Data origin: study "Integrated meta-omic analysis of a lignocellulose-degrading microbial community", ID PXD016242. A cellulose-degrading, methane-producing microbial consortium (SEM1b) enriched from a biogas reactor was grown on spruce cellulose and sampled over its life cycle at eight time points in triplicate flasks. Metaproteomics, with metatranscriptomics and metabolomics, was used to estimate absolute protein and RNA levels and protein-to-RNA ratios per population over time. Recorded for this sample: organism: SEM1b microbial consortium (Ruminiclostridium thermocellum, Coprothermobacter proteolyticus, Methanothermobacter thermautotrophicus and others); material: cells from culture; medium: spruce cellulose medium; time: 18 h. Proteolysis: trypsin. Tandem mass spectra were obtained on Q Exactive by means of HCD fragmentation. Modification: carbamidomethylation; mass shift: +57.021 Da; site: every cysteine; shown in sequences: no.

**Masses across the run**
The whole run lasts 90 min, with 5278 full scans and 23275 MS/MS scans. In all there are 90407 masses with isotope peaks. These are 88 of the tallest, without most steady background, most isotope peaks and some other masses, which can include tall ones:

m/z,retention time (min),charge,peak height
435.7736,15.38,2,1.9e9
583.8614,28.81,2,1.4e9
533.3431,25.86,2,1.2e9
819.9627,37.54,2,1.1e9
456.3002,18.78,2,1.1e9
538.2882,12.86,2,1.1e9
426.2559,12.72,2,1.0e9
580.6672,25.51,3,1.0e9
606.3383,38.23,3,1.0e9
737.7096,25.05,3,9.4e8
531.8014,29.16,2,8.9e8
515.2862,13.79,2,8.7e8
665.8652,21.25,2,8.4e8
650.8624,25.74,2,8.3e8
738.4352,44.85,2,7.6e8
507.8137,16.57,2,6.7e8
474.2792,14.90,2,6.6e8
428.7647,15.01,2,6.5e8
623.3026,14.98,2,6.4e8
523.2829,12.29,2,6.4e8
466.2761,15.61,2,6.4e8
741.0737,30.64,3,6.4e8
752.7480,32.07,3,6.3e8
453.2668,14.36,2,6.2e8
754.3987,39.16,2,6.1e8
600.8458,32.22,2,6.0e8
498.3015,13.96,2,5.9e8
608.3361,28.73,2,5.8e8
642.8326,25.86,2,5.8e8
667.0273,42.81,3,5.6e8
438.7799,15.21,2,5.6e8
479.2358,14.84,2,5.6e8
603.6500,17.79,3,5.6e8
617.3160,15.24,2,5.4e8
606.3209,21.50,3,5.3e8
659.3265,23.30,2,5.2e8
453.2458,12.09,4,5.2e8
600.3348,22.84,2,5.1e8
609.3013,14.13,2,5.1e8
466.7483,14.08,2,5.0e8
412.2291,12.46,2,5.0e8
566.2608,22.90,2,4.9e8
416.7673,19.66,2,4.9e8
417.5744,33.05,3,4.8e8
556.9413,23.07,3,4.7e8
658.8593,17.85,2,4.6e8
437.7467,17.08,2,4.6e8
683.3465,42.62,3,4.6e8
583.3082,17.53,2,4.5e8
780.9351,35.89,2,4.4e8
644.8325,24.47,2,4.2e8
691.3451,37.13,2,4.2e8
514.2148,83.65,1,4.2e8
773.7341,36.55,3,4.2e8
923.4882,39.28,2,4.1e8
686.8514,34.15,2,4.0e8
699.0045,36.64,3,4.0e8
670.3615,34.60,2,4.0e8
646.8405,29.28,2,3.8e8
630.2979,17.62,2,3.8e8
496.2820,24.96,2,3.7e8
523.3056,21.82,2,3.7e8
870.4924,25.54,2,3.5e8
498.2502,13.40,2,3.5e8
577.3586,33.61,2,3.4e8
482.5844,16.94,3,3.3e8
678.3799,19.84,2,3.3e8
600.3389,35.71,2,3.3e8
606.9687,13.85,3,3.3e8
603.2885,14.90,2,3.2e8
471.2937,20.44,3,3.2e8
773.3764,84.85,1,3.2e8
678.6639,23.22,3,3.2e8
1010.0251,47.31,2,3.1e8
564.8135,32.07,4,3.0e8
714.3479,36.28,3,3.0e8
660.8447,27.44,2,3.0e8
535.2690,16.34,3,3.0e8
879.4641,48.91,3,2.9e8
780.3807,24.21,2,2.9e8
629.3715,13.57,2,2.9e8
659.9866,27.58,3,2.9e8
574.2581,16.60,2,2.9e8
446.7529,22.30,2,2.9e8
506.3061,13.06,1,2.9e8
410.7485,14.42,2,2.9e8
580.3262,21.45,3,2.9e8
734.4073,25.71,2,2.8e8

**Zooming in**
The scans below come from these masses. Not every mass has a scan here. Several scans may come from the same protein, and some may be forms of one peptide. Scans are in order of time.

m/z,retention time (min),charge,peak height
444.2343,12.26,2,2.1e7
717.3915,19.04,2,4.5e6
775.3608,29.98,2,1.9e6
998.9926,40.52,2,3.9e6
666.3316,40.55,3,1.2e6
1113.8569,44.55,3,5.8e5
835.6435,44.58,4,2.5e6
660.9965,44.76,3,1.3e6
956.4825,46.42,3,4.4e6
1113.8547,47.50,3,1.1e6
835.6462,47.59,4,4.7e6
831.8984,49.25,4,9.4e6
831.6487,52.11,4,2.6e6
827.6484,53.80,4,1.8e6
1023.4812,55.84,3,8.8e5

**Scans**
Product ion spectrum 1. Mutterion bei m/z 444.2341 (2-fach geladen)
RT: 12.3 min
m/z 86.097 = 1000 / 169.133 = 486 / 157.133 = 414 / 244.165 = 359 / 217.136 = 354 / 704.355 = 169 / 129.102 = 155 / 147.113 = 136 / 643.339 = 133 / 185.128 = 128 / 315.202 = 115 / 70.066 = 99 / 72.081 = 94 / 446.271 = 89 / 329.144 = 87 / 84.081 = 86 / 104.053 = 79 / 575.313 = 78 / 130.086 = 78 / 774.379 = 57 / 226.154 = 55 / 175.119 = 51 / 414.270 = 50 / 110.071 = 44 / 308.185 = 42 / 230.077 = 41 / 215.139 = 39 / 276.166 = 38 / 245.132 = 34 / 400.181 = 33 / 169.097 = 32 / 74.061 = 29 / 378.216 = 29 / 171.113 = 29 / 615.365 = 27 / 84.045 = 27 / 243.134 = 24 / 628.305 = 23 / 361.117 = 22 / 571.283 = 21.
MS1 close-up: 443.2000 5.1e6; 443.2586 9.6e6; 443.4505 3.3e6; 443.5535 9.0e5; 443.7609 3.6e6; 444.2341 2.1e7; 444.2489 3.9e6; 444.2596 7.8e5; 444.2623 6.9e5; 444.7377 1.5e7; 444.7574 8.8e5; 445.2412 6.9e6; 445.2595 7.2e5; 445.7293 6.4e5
Assignments: {"147.113": "y1 +K", "244.165": "y2 +P", "315.202": "y3 +A", "414.270": "y4 +V", "643.339": "y6 +ND", "774.379": "y7 +M", "245.132": "b2 +LM", "129.102": "y1-H2O", "130.086": "y1-NH3", "226.154": "y2-H2O", "217.136": "a2", "169.097": "internal AP", "171.113": "internal VA", "230.077": "internal ND", "329.144": "internal NDV", "361.117": "internal MND", "400.181": "internal NDVA", "70.066": "imm. P", "72.081": "imm. V", "84.081": "imm. K-NH3", "86.097": "imm. L/I", "104.053": "imm. M"}
What it could be:
1. LMNDVAPK - very high, 99%

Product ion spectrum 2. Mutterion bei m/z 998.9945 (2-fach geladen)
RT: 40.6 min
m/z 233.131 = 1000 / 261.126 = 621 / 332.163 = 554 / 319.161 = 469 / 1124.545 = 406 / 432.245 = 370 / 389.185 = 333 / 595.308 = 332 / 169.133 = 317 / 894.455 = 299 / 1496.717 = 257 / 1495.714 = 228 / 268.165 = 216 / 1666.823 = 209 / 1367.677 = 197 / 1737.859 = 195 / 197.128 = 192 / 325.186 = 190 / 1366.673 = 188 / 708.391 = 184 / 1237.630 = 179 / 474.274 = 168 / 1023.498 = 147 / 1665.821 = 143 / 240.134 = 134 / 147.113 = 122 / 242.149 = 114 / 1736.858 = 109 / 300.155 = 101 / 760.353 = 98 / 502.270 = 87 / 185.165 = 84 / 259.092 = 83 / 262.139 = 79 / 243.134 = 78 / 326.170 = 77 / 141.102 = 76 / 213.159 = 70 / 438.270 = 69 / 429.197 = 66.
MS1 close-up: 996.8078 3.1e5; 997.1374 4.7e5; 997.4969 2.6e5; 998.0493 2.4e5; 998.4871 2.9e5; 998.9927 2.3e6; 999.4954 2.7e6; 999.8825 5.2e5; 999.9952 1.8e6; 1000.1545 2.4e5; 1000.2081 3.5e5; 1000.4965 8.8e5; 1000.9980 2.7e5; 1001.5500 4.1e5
Assignments: {"147.113": "y1 +K", "262.139": "y2 +D", "319.161": "y3 +G", "432.245": "y4 +I", "595.308": "y5 +Y", "708.391": "y6 +L", "894.455": "y8 +GE", "1023.498": "y9 +E", "1124.545": "y10 +T", "1237.630": "y11 +I", "1366.673": "y12 +E", "1495.714": "y13 +E", "1665.821": "y15 +GL", "1736.858": "y16 +A", "261.126": "b2 +M[Oxidation]I", "332.163": "b3 +A", "389.185": "b4 +G", "502.270": "b5 +L", "760.353": "b7 +EE", "197.128": "b2-CH4SO", "268.165": "b3-CH4SO", "325.186": "b4-CH4SO", "438.270": "b5-CH4SO", "233.131": "a2", "474.274": "a5", "242.149": "internal IAG", "243.134": "internal LE", "259.092": "internal EE", "300.155": "internal GLE", "429.197": "internal GLEE", "1367.677": "y12 M+1", "1496.717": "y13 M+1", "1666.823": "y15 M+1", "1737.859": "y16 M+1"}
What it could be:
1. M[Oxidation]IAGLEEITEGELYIGDK - very high, 99%

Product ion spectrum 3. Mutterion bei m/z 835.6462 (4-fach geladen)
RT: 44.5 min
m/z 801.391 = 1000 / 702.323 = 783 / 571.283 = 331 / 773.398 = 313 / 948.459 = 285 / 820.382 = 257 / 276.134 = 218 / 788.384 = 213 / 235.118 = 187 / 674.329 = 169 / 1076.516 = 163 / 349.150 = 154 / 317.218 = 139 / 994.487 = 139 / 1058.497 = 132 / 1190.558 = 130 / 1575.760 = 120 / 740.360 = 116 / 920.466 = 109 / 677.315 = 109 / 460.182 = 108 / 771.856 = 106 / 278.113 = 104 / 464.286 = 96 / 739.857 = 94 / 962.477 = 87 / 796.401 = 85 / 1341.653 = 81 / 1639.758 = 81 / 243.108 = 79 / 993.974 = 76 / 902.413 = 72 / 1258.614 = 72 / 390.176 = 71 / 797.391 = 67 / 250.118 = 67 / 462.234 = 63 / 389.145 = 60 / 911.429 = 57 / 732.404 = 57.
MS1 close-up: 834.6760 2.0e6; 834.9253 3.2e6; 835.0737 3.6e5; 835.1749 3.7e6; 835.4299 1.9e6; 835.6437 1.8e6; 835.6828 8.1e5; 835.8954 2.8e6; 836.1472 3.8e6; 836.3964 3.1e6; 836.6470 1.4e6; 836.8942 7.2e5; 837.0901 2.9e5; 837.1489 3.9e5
Assignments: {"317.218": "y3 +GLK", "464.286": "y4 +F", "796.401": "y7 +NM[Oxidation]A", "911.429": "y8 +D", "1058.497": "y9 +F", "1258.614": "y11 +TV", "771.856": "y13++ +HM[Oxidation]", "1639.758": "y14 +P", "820.382": "y14++", "993.974": "y17++ +ALY", "571.283": "b5", "702.323": "b6 +M", "801.391": "b7 +V", "948.459": "b8 +F", "1076.516": "b9 +Q", "1190.558": "b10 +N", "677.315": "b11++ +Y", "732.404": "y7-CH4SO", "1341.653": "y12-CH4SO", "739.857": "y13-CH4SO++", "1575.760": "y14-CH4SO", "788.384": "y14-CH4SO++", "674.329": "a6", "773.398": "a7", "920.466": "a8", "235.118": "internal PH", "243.108": "internal QN", "250.118": "internal NY-CO", "276.134": "internal FQ", "278.113": "internal NY", "349.150": "internal NYA", "390.176": "internal FQN", "462.234": "internal NYAL", "740.360": "y13-CH4SO++ M+1"}
What it could be:
1. DRDIAMVFQNYALYPHM[Oxidation]TVFDNM[Oxidation]AFGLK - very high, 99%

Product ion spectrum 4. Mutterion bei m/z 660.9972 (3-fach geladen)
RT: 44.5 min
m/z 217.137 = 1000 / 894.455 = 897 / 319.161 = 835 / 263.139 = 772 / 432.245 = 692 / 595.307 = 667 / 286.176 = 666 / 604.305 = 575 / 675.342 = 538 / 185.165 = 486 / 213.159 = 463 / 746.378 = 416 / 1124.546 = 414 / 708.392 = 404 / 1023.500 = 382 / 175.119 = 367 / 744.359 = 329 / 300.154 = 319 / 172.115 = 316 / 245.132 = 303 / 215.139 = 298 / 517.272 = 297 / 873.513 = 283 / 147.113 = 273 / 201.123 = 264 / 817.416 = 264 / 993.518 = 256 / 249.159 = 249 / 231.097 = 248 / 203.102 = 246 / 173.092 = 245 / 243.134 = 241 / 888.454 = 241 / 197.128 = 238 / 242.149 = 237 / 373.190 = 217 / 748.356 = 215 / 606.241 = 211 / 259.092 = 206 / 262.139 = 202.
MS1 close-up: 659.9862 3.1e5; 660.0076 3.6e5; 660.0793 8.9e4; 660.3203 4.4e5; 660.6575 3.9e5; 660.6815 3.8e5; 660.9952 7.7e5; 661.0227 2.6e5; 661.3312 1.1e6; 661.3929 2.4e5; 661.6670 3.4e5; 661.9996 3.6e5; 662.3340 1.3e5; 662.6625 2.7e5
Compared with scan 2, this peptide measures about 16.00 Da lighter. Recurring here: that scan's y2, y3, y4, y5, y6, y8, y9 and y10. Shifted by that mass: that scan's b4 to 373.190, b7 to 744.359.
Assignments: {"147.113": "y1 +K", "262.139": "y2 +D", "319.161": "y3 +G", "432.245": "y4 +I", "595.307": "y5 +Y", "708.392": "y6 +L", "894.455": "y8 +GE", "1023.500": "y9 +E", "1124.546": "y10 +T", "748.356": "y13++ +EEI", "245.132": "b2 +MI", "373.190": "b4 +AG", "744.359": "b7 +LEE", "217.137": "a2", "197.128": "internal IT-H2O", "203.102": "internal TE-CO", "215.139": "internal IT", "231.097": "internal TE", "242.149": "internal IAG", "243.134": "internal LE", "259.092": "internal EE", "300.154": "internal GLE"}
What it could be:
1. MIAGLEEITEGELYIGDK - very high, 99%

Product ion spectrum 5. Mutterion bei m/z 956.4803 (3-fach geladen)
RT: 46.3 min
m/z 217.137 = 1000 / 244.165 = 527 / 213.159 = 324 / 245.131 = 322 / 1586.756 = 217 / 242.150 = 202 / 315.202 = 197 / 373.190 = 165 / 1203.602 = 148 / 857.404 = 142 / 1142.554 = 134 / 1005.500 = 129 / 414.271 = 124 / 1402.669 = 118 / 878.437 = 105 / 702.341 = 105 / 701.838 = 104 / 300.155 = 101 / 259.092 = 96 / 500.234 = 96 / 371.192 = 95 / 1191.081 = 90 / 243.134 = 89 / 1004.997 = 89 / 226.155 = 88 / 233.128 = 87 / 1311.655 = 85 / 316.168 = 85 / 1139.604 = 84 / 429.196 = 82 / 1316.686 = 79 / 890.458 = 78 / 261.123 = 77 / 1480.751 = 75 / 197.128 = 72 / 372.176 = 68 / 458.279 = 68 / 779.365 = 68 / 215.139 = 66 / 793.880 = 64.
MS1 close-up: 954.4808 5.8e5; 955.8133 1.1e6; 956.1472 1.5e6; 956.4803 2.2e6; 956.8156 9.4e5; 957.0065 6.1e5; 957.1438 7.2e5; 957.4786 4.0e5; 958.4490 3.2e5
Assignments: {"244.165": "y2 +PK", "315.202": "y3 +A", "414.271": "y4 +V", "1203.602": "y11", "1316.686": "y12 +I", "1004.997": "y18++", "245.131": "b2 +MI", "316.168": "b3 +A", "373.190": "b4 +G", "226.155": "y2-H2O", "1139.604": "y11-CH4SO", "217.137": "a2", "197.128": "internal IT-H2O", "215.139": "internal IT", "242.150": "internal IAG", "243.134": "internal LE", "259.092": "internal EE", "300.155": "internal GLE", "371.192": "internal AGLE", "372.176": "internal LEE", "429.196": "internal GLEE", "1005.500": "y18++ M+1"}
What it could be:
1. MIAGLEEITEGELYIGDKLM[Oxidation]NDVAPK with an M+2 precursor - high, 90%

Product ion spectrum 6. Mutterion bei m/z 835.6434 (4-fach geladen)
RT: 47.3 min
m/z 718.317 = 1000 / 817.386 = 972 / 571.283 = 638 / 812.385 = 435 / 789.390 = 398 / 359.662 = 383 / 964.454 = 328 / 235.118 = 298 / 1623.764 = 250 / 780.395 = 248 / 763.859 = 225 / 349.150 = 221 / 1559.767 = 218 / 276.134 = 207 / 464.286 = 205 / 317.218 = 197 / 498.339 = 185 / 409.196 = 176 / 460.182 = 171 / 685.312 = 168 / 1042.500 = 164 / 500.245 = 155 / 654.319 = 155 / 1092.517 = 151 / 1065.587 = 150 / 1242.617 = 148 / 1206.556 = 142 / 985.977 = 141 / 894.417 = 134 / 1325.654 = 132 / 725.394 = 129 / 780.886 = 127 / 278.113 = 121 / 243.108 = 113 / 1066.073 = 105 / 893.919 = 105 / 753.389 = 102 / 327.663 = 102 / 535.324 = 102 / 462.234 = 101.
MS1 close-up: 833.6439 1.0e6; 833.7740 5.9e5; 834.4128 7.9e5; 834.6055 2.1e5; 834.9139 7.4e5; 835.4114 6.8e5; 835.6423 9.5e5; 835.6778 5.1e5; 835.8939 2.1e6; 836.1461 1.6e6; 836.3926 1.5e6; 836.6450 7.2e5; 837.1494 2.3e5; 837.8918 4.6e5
Same precursor as scan 3, but 3 min later. A modification may sit on another residue here, which would move the fragments between the two sites. Recurring here: scan 3's b5, y3 and y4.
Assignments: {"317.218": "y3 +GLK", "464.286": "y4 +F", "535.324": "y5 +A", "1042.500": "y9", "1242.617": "y11 +TV", "763.859": "y13++ +HM[Oxidation]", "1623.764": "y14 +P", "812.385": "y14++", "893.919": "y15++ +Y", "985.977": "y17++ +AL", "500.245": "b4", "571.283": "b5 +A", "718.317": "b6 +M[Oxidation]", "359.662": "b6++", "817.386": "b7 +V", "409.196": "b7++", "964.454": "b8 +F", "1092.517": "b9 +Q", "1206.556": "b10 +N", "685.312": "b11++ +Y", "1325.654": "y12-CH4SO", "1559.767": "y14-CH4SO", "654.319": "b6-CH4SO", "753.389": "b7-CH4SO", "789.390": "a7", "235.118": "internal PH", "243.108": "internal QN", "276.134": "internal FQ", "278.113": "internal NY", "349.150": "internal NYA", "462.234": "internal NYAL", "894.417": "y15++ M+1"}
What it could be:
1. DRDIAM[Oxidation]VFQNYALYPHM[Oxidation]TVFDNMAFGLK - very high, 99%

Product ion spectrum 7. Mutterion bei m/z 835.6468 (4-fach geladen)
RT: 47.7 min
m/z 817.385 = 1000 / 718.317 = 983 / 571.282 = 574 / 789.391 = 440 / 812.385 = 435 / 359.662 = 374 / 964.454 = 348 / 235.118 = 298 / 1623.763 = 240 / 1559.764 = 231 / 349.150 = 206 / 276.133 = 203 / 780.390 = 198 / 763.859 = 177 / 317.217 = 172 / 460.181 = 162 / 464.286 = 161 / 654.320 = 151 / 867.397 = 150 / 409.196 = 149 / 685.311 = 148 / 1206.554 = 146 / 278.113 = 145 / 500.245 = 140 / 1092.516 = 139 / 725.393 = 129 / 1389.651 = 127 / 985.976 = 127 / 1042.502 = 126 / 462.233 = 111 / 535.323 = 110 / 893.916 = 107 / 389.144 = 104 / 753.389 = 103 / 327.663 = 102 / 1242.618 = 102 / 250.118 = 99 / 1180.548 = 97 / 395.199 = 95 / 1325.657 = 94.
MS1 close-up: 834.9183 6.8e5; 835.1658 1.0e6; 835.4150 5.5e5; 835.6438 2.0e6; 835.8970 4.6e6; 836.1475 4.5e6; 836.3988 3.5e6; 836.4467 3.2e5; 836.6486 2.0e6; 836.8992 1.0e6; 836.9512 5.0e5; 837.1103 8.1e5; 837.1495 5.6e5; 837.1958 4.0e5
Same precursor as scan 3, but 3 min later. A modification may sit on another residue here, which would move the fragments between the two sites. Shared peaks include scan 3's b5, y3 and y4.
Assignments: {"317.217": "y3 +GLK", "464.286": "y4 +F", "535.323": "y5 +A", "1042.502": "y9", "1242.618": "y11 +TV", "1389.651": "y12 +M[Oxidation]", "763.859": "y13++ +H", "1623.763": "y14 +P", "812.385": "y14++", "893.916": "y15++ +Y", "985.976": "y17++ +AL", "500.245": "b4", "571.282": "b5 +A", "718.317": "b6 +M[Oxidation]", "359.662": "b6++", "817.385": "b7 +V", "409.196": "b7++", "964.454": "b8 +F", "1092.516": "b9 +Q", "1206.554": "b10 +N", "685.311": "b11++ +Y", "1325.657": "y12-CH4SO", "1559.764": "y14-CH4SO", "780.390": "y14-CH4SO++", "654.320": "b6-CH4SO", "753.389": "b7-CH4SO", "789.391": "a7", "235.118": "internal PH", "250.118": "internal NY-CO", "276.133": "internal FQ", "278.113": "internal NY", "349.150": "internal NYA", "462.233": "internal NYAL"}
What it could be:
1. DRDIAM[Oxidation]VFQNYALYPHM[Oxidation]TVFDNMAFGLK - very high, 98%

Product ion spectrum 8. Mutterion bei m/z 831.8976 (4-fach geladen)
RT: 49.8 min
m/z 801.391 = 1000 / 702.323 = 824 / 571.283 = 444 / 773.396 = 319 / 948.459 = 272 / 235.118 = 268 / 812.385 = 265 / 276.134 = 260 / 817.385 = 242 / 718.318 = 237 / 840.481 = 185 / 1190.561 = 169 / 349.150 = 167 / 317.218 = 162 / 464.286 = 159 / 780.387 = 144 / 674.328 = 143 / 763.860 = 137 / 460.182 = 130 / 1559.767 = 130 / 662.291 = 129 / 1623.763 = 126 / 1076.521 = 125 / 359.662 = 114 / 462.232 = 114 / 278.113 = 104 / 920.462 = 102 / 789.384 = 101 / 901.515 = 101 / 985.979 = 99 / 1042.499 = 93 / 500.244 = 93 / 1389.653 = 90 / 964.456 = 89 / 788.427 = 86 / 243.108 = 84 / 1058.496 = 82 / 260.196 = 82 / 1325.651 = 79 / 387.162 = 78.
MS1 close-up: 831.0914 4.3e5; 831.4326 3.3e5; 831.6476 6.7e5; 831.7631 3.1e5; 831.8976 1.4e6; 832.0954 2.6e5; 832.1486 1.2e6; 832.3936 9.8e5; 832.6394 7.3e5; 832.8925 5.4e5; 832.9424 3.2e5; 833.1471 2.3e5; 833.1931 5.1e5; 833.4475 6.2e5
Assignments: {"260.196": "y2 +LK", "317.218": "y3 +G", "464.286": "y4 +F", "1058.496": "y9", "1389.653": "y12 +MTV", "763.860": "y13++ +H", "1623.763": "y14 +P", "812.385": "y14++", "985.979": "y17++ +ALY", "387.162": "b3 +DRD", "500.244": "b4 +I", "571.283": "b5 +A", "702.323": "b6 +M", "801.391": "b7 +V", "948.459": "b8 +F", "1076.521": "b9 +Q", "1190.561": "b10 +N", "1325.651": "y12-CH4SO", "1559.767": "y14-CH4SO", "780.387": "y14-CH4SO++", "674.328": "a6", "773.396": "a7", "920.462": "a8", "235.118": "internal PH", "243.108": "internal QN", "276.134": "internal FQ", "278.113": "internal NY", "349.150": "internal NYA", "462.232": "internal NYAL"}
What it could be:
1. DRDIAMVFQNYALYPHMTVFDNM[Oxidation]AFGLK with an M+1 precursor - low, 55%
2. DRDIAMVFQNYALYPHM[Oxidation]TVFDNMAFGLK with an M+1 precursor - very low, 30%
3. DRDIAMVFQNYALYPHMTVYDNMAFGLK with an M+1 precursor - very low, 15%

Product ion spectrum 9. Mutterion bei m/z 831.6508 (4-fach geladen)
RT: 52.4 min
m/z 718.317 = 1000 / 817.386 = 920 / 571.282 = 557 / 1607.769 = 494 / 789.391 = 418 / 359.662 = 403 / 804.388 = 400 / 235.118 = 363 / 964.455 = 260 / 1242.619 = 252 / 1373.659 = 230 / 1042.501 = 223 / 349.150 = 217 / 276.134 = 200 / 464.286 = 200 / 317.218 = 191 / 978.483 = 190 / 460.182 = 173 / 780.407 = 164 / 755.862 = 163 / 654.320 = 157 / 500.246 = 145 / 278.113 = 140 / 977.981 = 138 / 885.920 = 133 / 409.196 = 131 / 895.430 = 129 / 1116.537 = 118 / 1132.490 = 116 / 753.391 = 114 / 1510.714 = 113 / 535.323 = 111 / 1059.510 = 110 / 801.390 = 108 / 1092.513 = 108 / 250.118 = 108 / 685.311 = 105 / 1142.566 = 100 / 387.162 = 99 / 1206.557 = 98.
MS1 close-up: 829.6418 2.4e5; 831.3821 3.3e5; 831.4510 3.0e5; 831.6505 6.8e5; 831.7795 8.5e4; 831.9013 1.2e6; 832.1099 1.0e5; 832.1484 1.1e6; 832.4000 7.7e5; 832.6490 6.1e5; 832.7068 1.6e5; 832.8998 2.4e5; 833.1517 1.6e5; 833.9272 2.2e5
Compared with scan 6, this peptide measures about 15.97 Da lighter. Shared peaks include that scan's b9, b10, b11++, y3, y4, y5, y9 and y11. Shifted by that mass, divided by the ion's charge: scan 6's y13++ to 755.862, y14 to 1607.769, y14++ to 804.388, y15++ to 885.920, y17++ to 977.981.
Assignments: {"317.218": "y3 +GLK", "464.286": "y4 +F", "535.323": "y5 +A", "780.407": "y7 +NM", "895.430": "y8 +D", "1042.501": "y9 +F", "1242.619": "y11 +TV", "1373.659": "y12 +M", "1510.714": "y13 +H", "755.862": "y13++", "1607.769": "y14 +P", "804.388": "y14++", "885.920": "y15++ +Y", "977.981": "y17++ +AL", "1059.510": "y18++ +Y", "1116.537": "y19++ +N", "387.162": "b3 +DRD", "500.246": "b4 +I", "571.282": "b5 +A", "718.317": "b6 +M[Oxidation]", "359.662": "b6++", "817.386": "b7 +V", "409.196": "b7++", "964.455": "b8 +F", "1092.513": "b9 +Q", "1206.557": "b10 +N", "685.311": "b11++ +Y", "654.320": "b6-CH4SO", "753.391": "b7-CH4SO", "789.391": "a7", "235.118": "internal PH", "250.118": "internal NY-CO", "276.134": "internal FQ", "278.113": "internal NY", "349.150": "internal NYA", "978.483": "y17++ M+1"}
What it could be:
1. DRDIAM[Oxidation]VFQNYALYPHMTVFDNMAFGLK - very high, 99%

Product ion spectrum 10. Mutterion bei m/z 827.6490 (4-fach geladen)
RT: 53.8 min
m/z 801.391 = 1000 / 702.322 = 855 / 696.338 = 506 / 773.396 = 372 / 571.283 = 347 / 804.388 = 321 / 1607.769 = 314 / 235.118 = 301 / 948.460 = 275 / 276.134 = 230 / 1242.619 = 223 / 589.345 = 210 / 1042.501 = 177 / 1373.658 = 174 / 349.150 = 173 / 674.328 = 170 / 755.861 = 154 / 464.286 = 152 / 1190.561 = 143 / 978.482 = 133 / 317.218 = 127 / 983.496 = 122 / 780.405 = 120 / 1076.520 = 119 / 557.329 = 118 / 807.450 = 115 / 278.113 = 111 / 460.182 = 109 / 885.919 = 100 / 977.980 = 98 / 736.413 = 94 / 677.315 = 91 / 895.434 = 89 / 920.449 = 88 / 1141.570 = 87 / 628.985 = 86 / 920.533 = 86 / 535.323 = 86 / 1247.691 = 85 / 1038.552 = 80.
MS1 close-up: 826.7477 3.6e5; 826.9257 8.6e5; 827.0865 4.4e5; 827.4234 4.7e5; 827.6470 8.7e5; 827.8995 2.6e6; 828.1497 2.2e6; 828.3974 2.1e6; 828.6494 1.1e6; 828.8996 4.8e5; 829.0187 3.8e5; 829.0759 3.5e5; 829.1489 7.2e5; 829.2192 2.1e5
Against scan 9, the neutral mass is about 16.01 Da lighter. Shared peaks include that scan's y9, y11, y12, y13++, y14, y14++, y15++ and y17++. Moved by the same mass: scan 9's b6 to 702.322, b7 to 801.391, b8 to 948.460, b9 to 1076.520, b10 to 1190.561.
Assignments: {"317.218": "y3 +GLK", "464.286": "y4 +F", "535.323": "y5 +A", "780.405": "y7 +NM", "895.434": "y8 +D", "1042.501": "y9 +F", "1141.570": "y10 +V", "1242.619": "y11 +T", "1373.658": "y12 +M", "755.861": "y13++ +H", "1607.769": "y14 +P", "804.388": "y14++", "885.919": "y15++ +Y", "977.980": "y17++ +AL", "571.283": "b5", "702.322": "b6 +M", "801.391": "b7 +V", "948.460": "b8 +F", "1076.520": "b9 +Q", "1190.561": "b10 +N", "677.315": "b11++ +Y", "674.328": "a6", "773.396": "a7", "235.118": "internal PH", "276.134": "internal FQ", "278.113": "internal NY", "349.150": "internal NYA", "978.482": "y17++ M+1"}
What it could be:
1. DRDIAMVFQNYALYPHMTVFDNMAFGLK - very high, 99%

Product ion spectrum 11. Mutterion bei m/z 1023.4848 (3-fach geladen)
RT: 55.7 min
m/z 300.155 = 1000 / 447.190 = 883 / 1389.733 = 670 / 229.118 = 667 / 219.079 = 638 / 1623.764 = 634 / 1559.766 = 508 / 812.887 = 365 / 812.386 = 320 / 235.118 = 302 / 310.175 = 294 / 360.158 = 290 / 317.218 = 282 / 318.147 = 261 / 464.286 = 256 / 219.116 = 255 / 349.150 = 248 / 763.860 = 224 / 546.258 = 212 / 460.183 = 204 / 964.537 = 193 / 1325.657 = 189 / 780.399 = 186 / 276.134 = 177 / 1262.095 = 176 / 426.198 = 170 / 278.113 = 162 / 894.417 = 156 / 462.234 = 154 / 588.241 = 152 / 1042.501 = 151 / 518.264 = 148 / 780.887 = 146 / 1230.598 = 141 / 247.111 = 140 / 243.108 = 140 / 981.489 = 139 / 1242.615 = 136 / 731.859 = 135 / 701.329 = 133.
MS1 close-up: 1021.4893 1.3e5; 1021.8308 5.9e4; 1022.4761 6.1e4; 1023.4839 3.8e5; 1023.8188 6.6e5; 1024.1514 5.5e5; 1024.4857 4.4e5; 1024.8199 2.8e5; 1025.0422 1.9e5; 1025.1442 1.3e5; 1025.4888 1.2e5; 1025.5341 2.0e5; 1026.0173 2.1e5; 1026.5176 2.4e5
Assignments: {"317.218": "y3 +GLK", "464.286": "y4 +F", "780.399": "y7 +NMA", "1042.501": "y9 +FD", "1242.615": "y11 +TV", "763.860": "y13++ +HM[Oxidation]", "1623.764": "y14 +P", "812.386": "y14++", "1262.095": "y21++", "229.118": "b2 +DI", "300.155": "b3 +A", "447.190": "b4 +M[Oxidation]", "546.258": "b5 +V", "1325.657": "y12-CH4SO", "731.859": "y13-CH4SO++", "1559.766": "y14-CH4SO", "518.264": "a5", "219.079": "internal AM[Oxidation]", "219.116": "internal M[Oxidation]V-CO", "235.118": "internal PH", "243.108": "internal QN", "247.111": "internal M[Oxidation]V", "276.134": "internal FQ", "278.113": "internal NY", "318.147": "internal AM[Oxidation]V", "349.150": "internal NYA", "462.234": "internal NYAL", "812.887": "y14++ M+1"}
What it could be:
1. DIAM[Oxidation]VFQNYALYPHM[Oxidation]TVFDNMAFGLK - low, 40%

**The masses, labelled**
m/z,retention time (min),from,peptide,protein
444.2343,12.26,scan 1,LMNDVAPK,msmX
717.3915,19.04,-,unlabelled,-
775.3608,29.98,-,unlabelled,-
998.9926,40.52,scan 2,M[Oxidation]IAGLEEITEGELYIGDK,msmX
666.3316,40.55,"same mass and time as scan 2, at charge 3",M[Oxidation]IAGLEEITEGELYIGDK,msmX
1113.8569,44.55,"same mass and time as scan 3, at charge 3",DRDIAMVFQNYALYPHM[Oxidation]TVFDNM[Oxidation]AFGLK,msmX
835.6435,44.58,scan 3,DRDIAMVFQNYALYPHM[Oxidation]TVFDNM[Oxidation]AFGLK,msmX
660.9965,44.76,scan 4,MIAGLEEITEGELYIGDK,msmX
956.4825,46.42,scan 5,MIAGLEEITEGELYIGDKLM[Oxidation]NDVAPK with an M+2 precursor,msmX
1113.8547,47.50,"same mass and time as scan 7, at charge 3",DRDIAM[Oxidation]VFQNYALYPHM[Oxidation]TVFDNMAFGLK,msmX
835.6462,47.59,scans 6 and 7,DRDIAM[Oxidation]VFQNYALYPHM[Oxidation]TVFDNMAFGLK,msmX
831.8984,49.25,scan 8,DRDIAMVFQNYALYPHMTVFDNM[Oxidation]AFGLK with an M+1 precursor (modification uncertain),msmX
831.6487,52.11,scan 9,DRDIAM[Oxidation]VFQNYALYPHMTVFDNMAFGLK,msmX
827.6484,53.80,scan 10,DRDIAMVFQNYALYPHMTVFDNMAFGLK,msmX
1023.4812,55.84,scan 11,DIAM[Oxidation]VFQNYALYPHM[Oxidation]TVFDNMAFGLK (only a guess),"msmX, if the peptide is right"

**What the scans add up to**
- Scans 1, 2, 3, 4, 5, 6, 7, 8, 9 and 10: 4 peptides of Maltodextrin import ATP-binding protein MsmX (msmX, L7VTH6, Thermoclostridium stercorarium). These scans cover residues 49-102 of its 370 residues. Scan 11 may belong here too.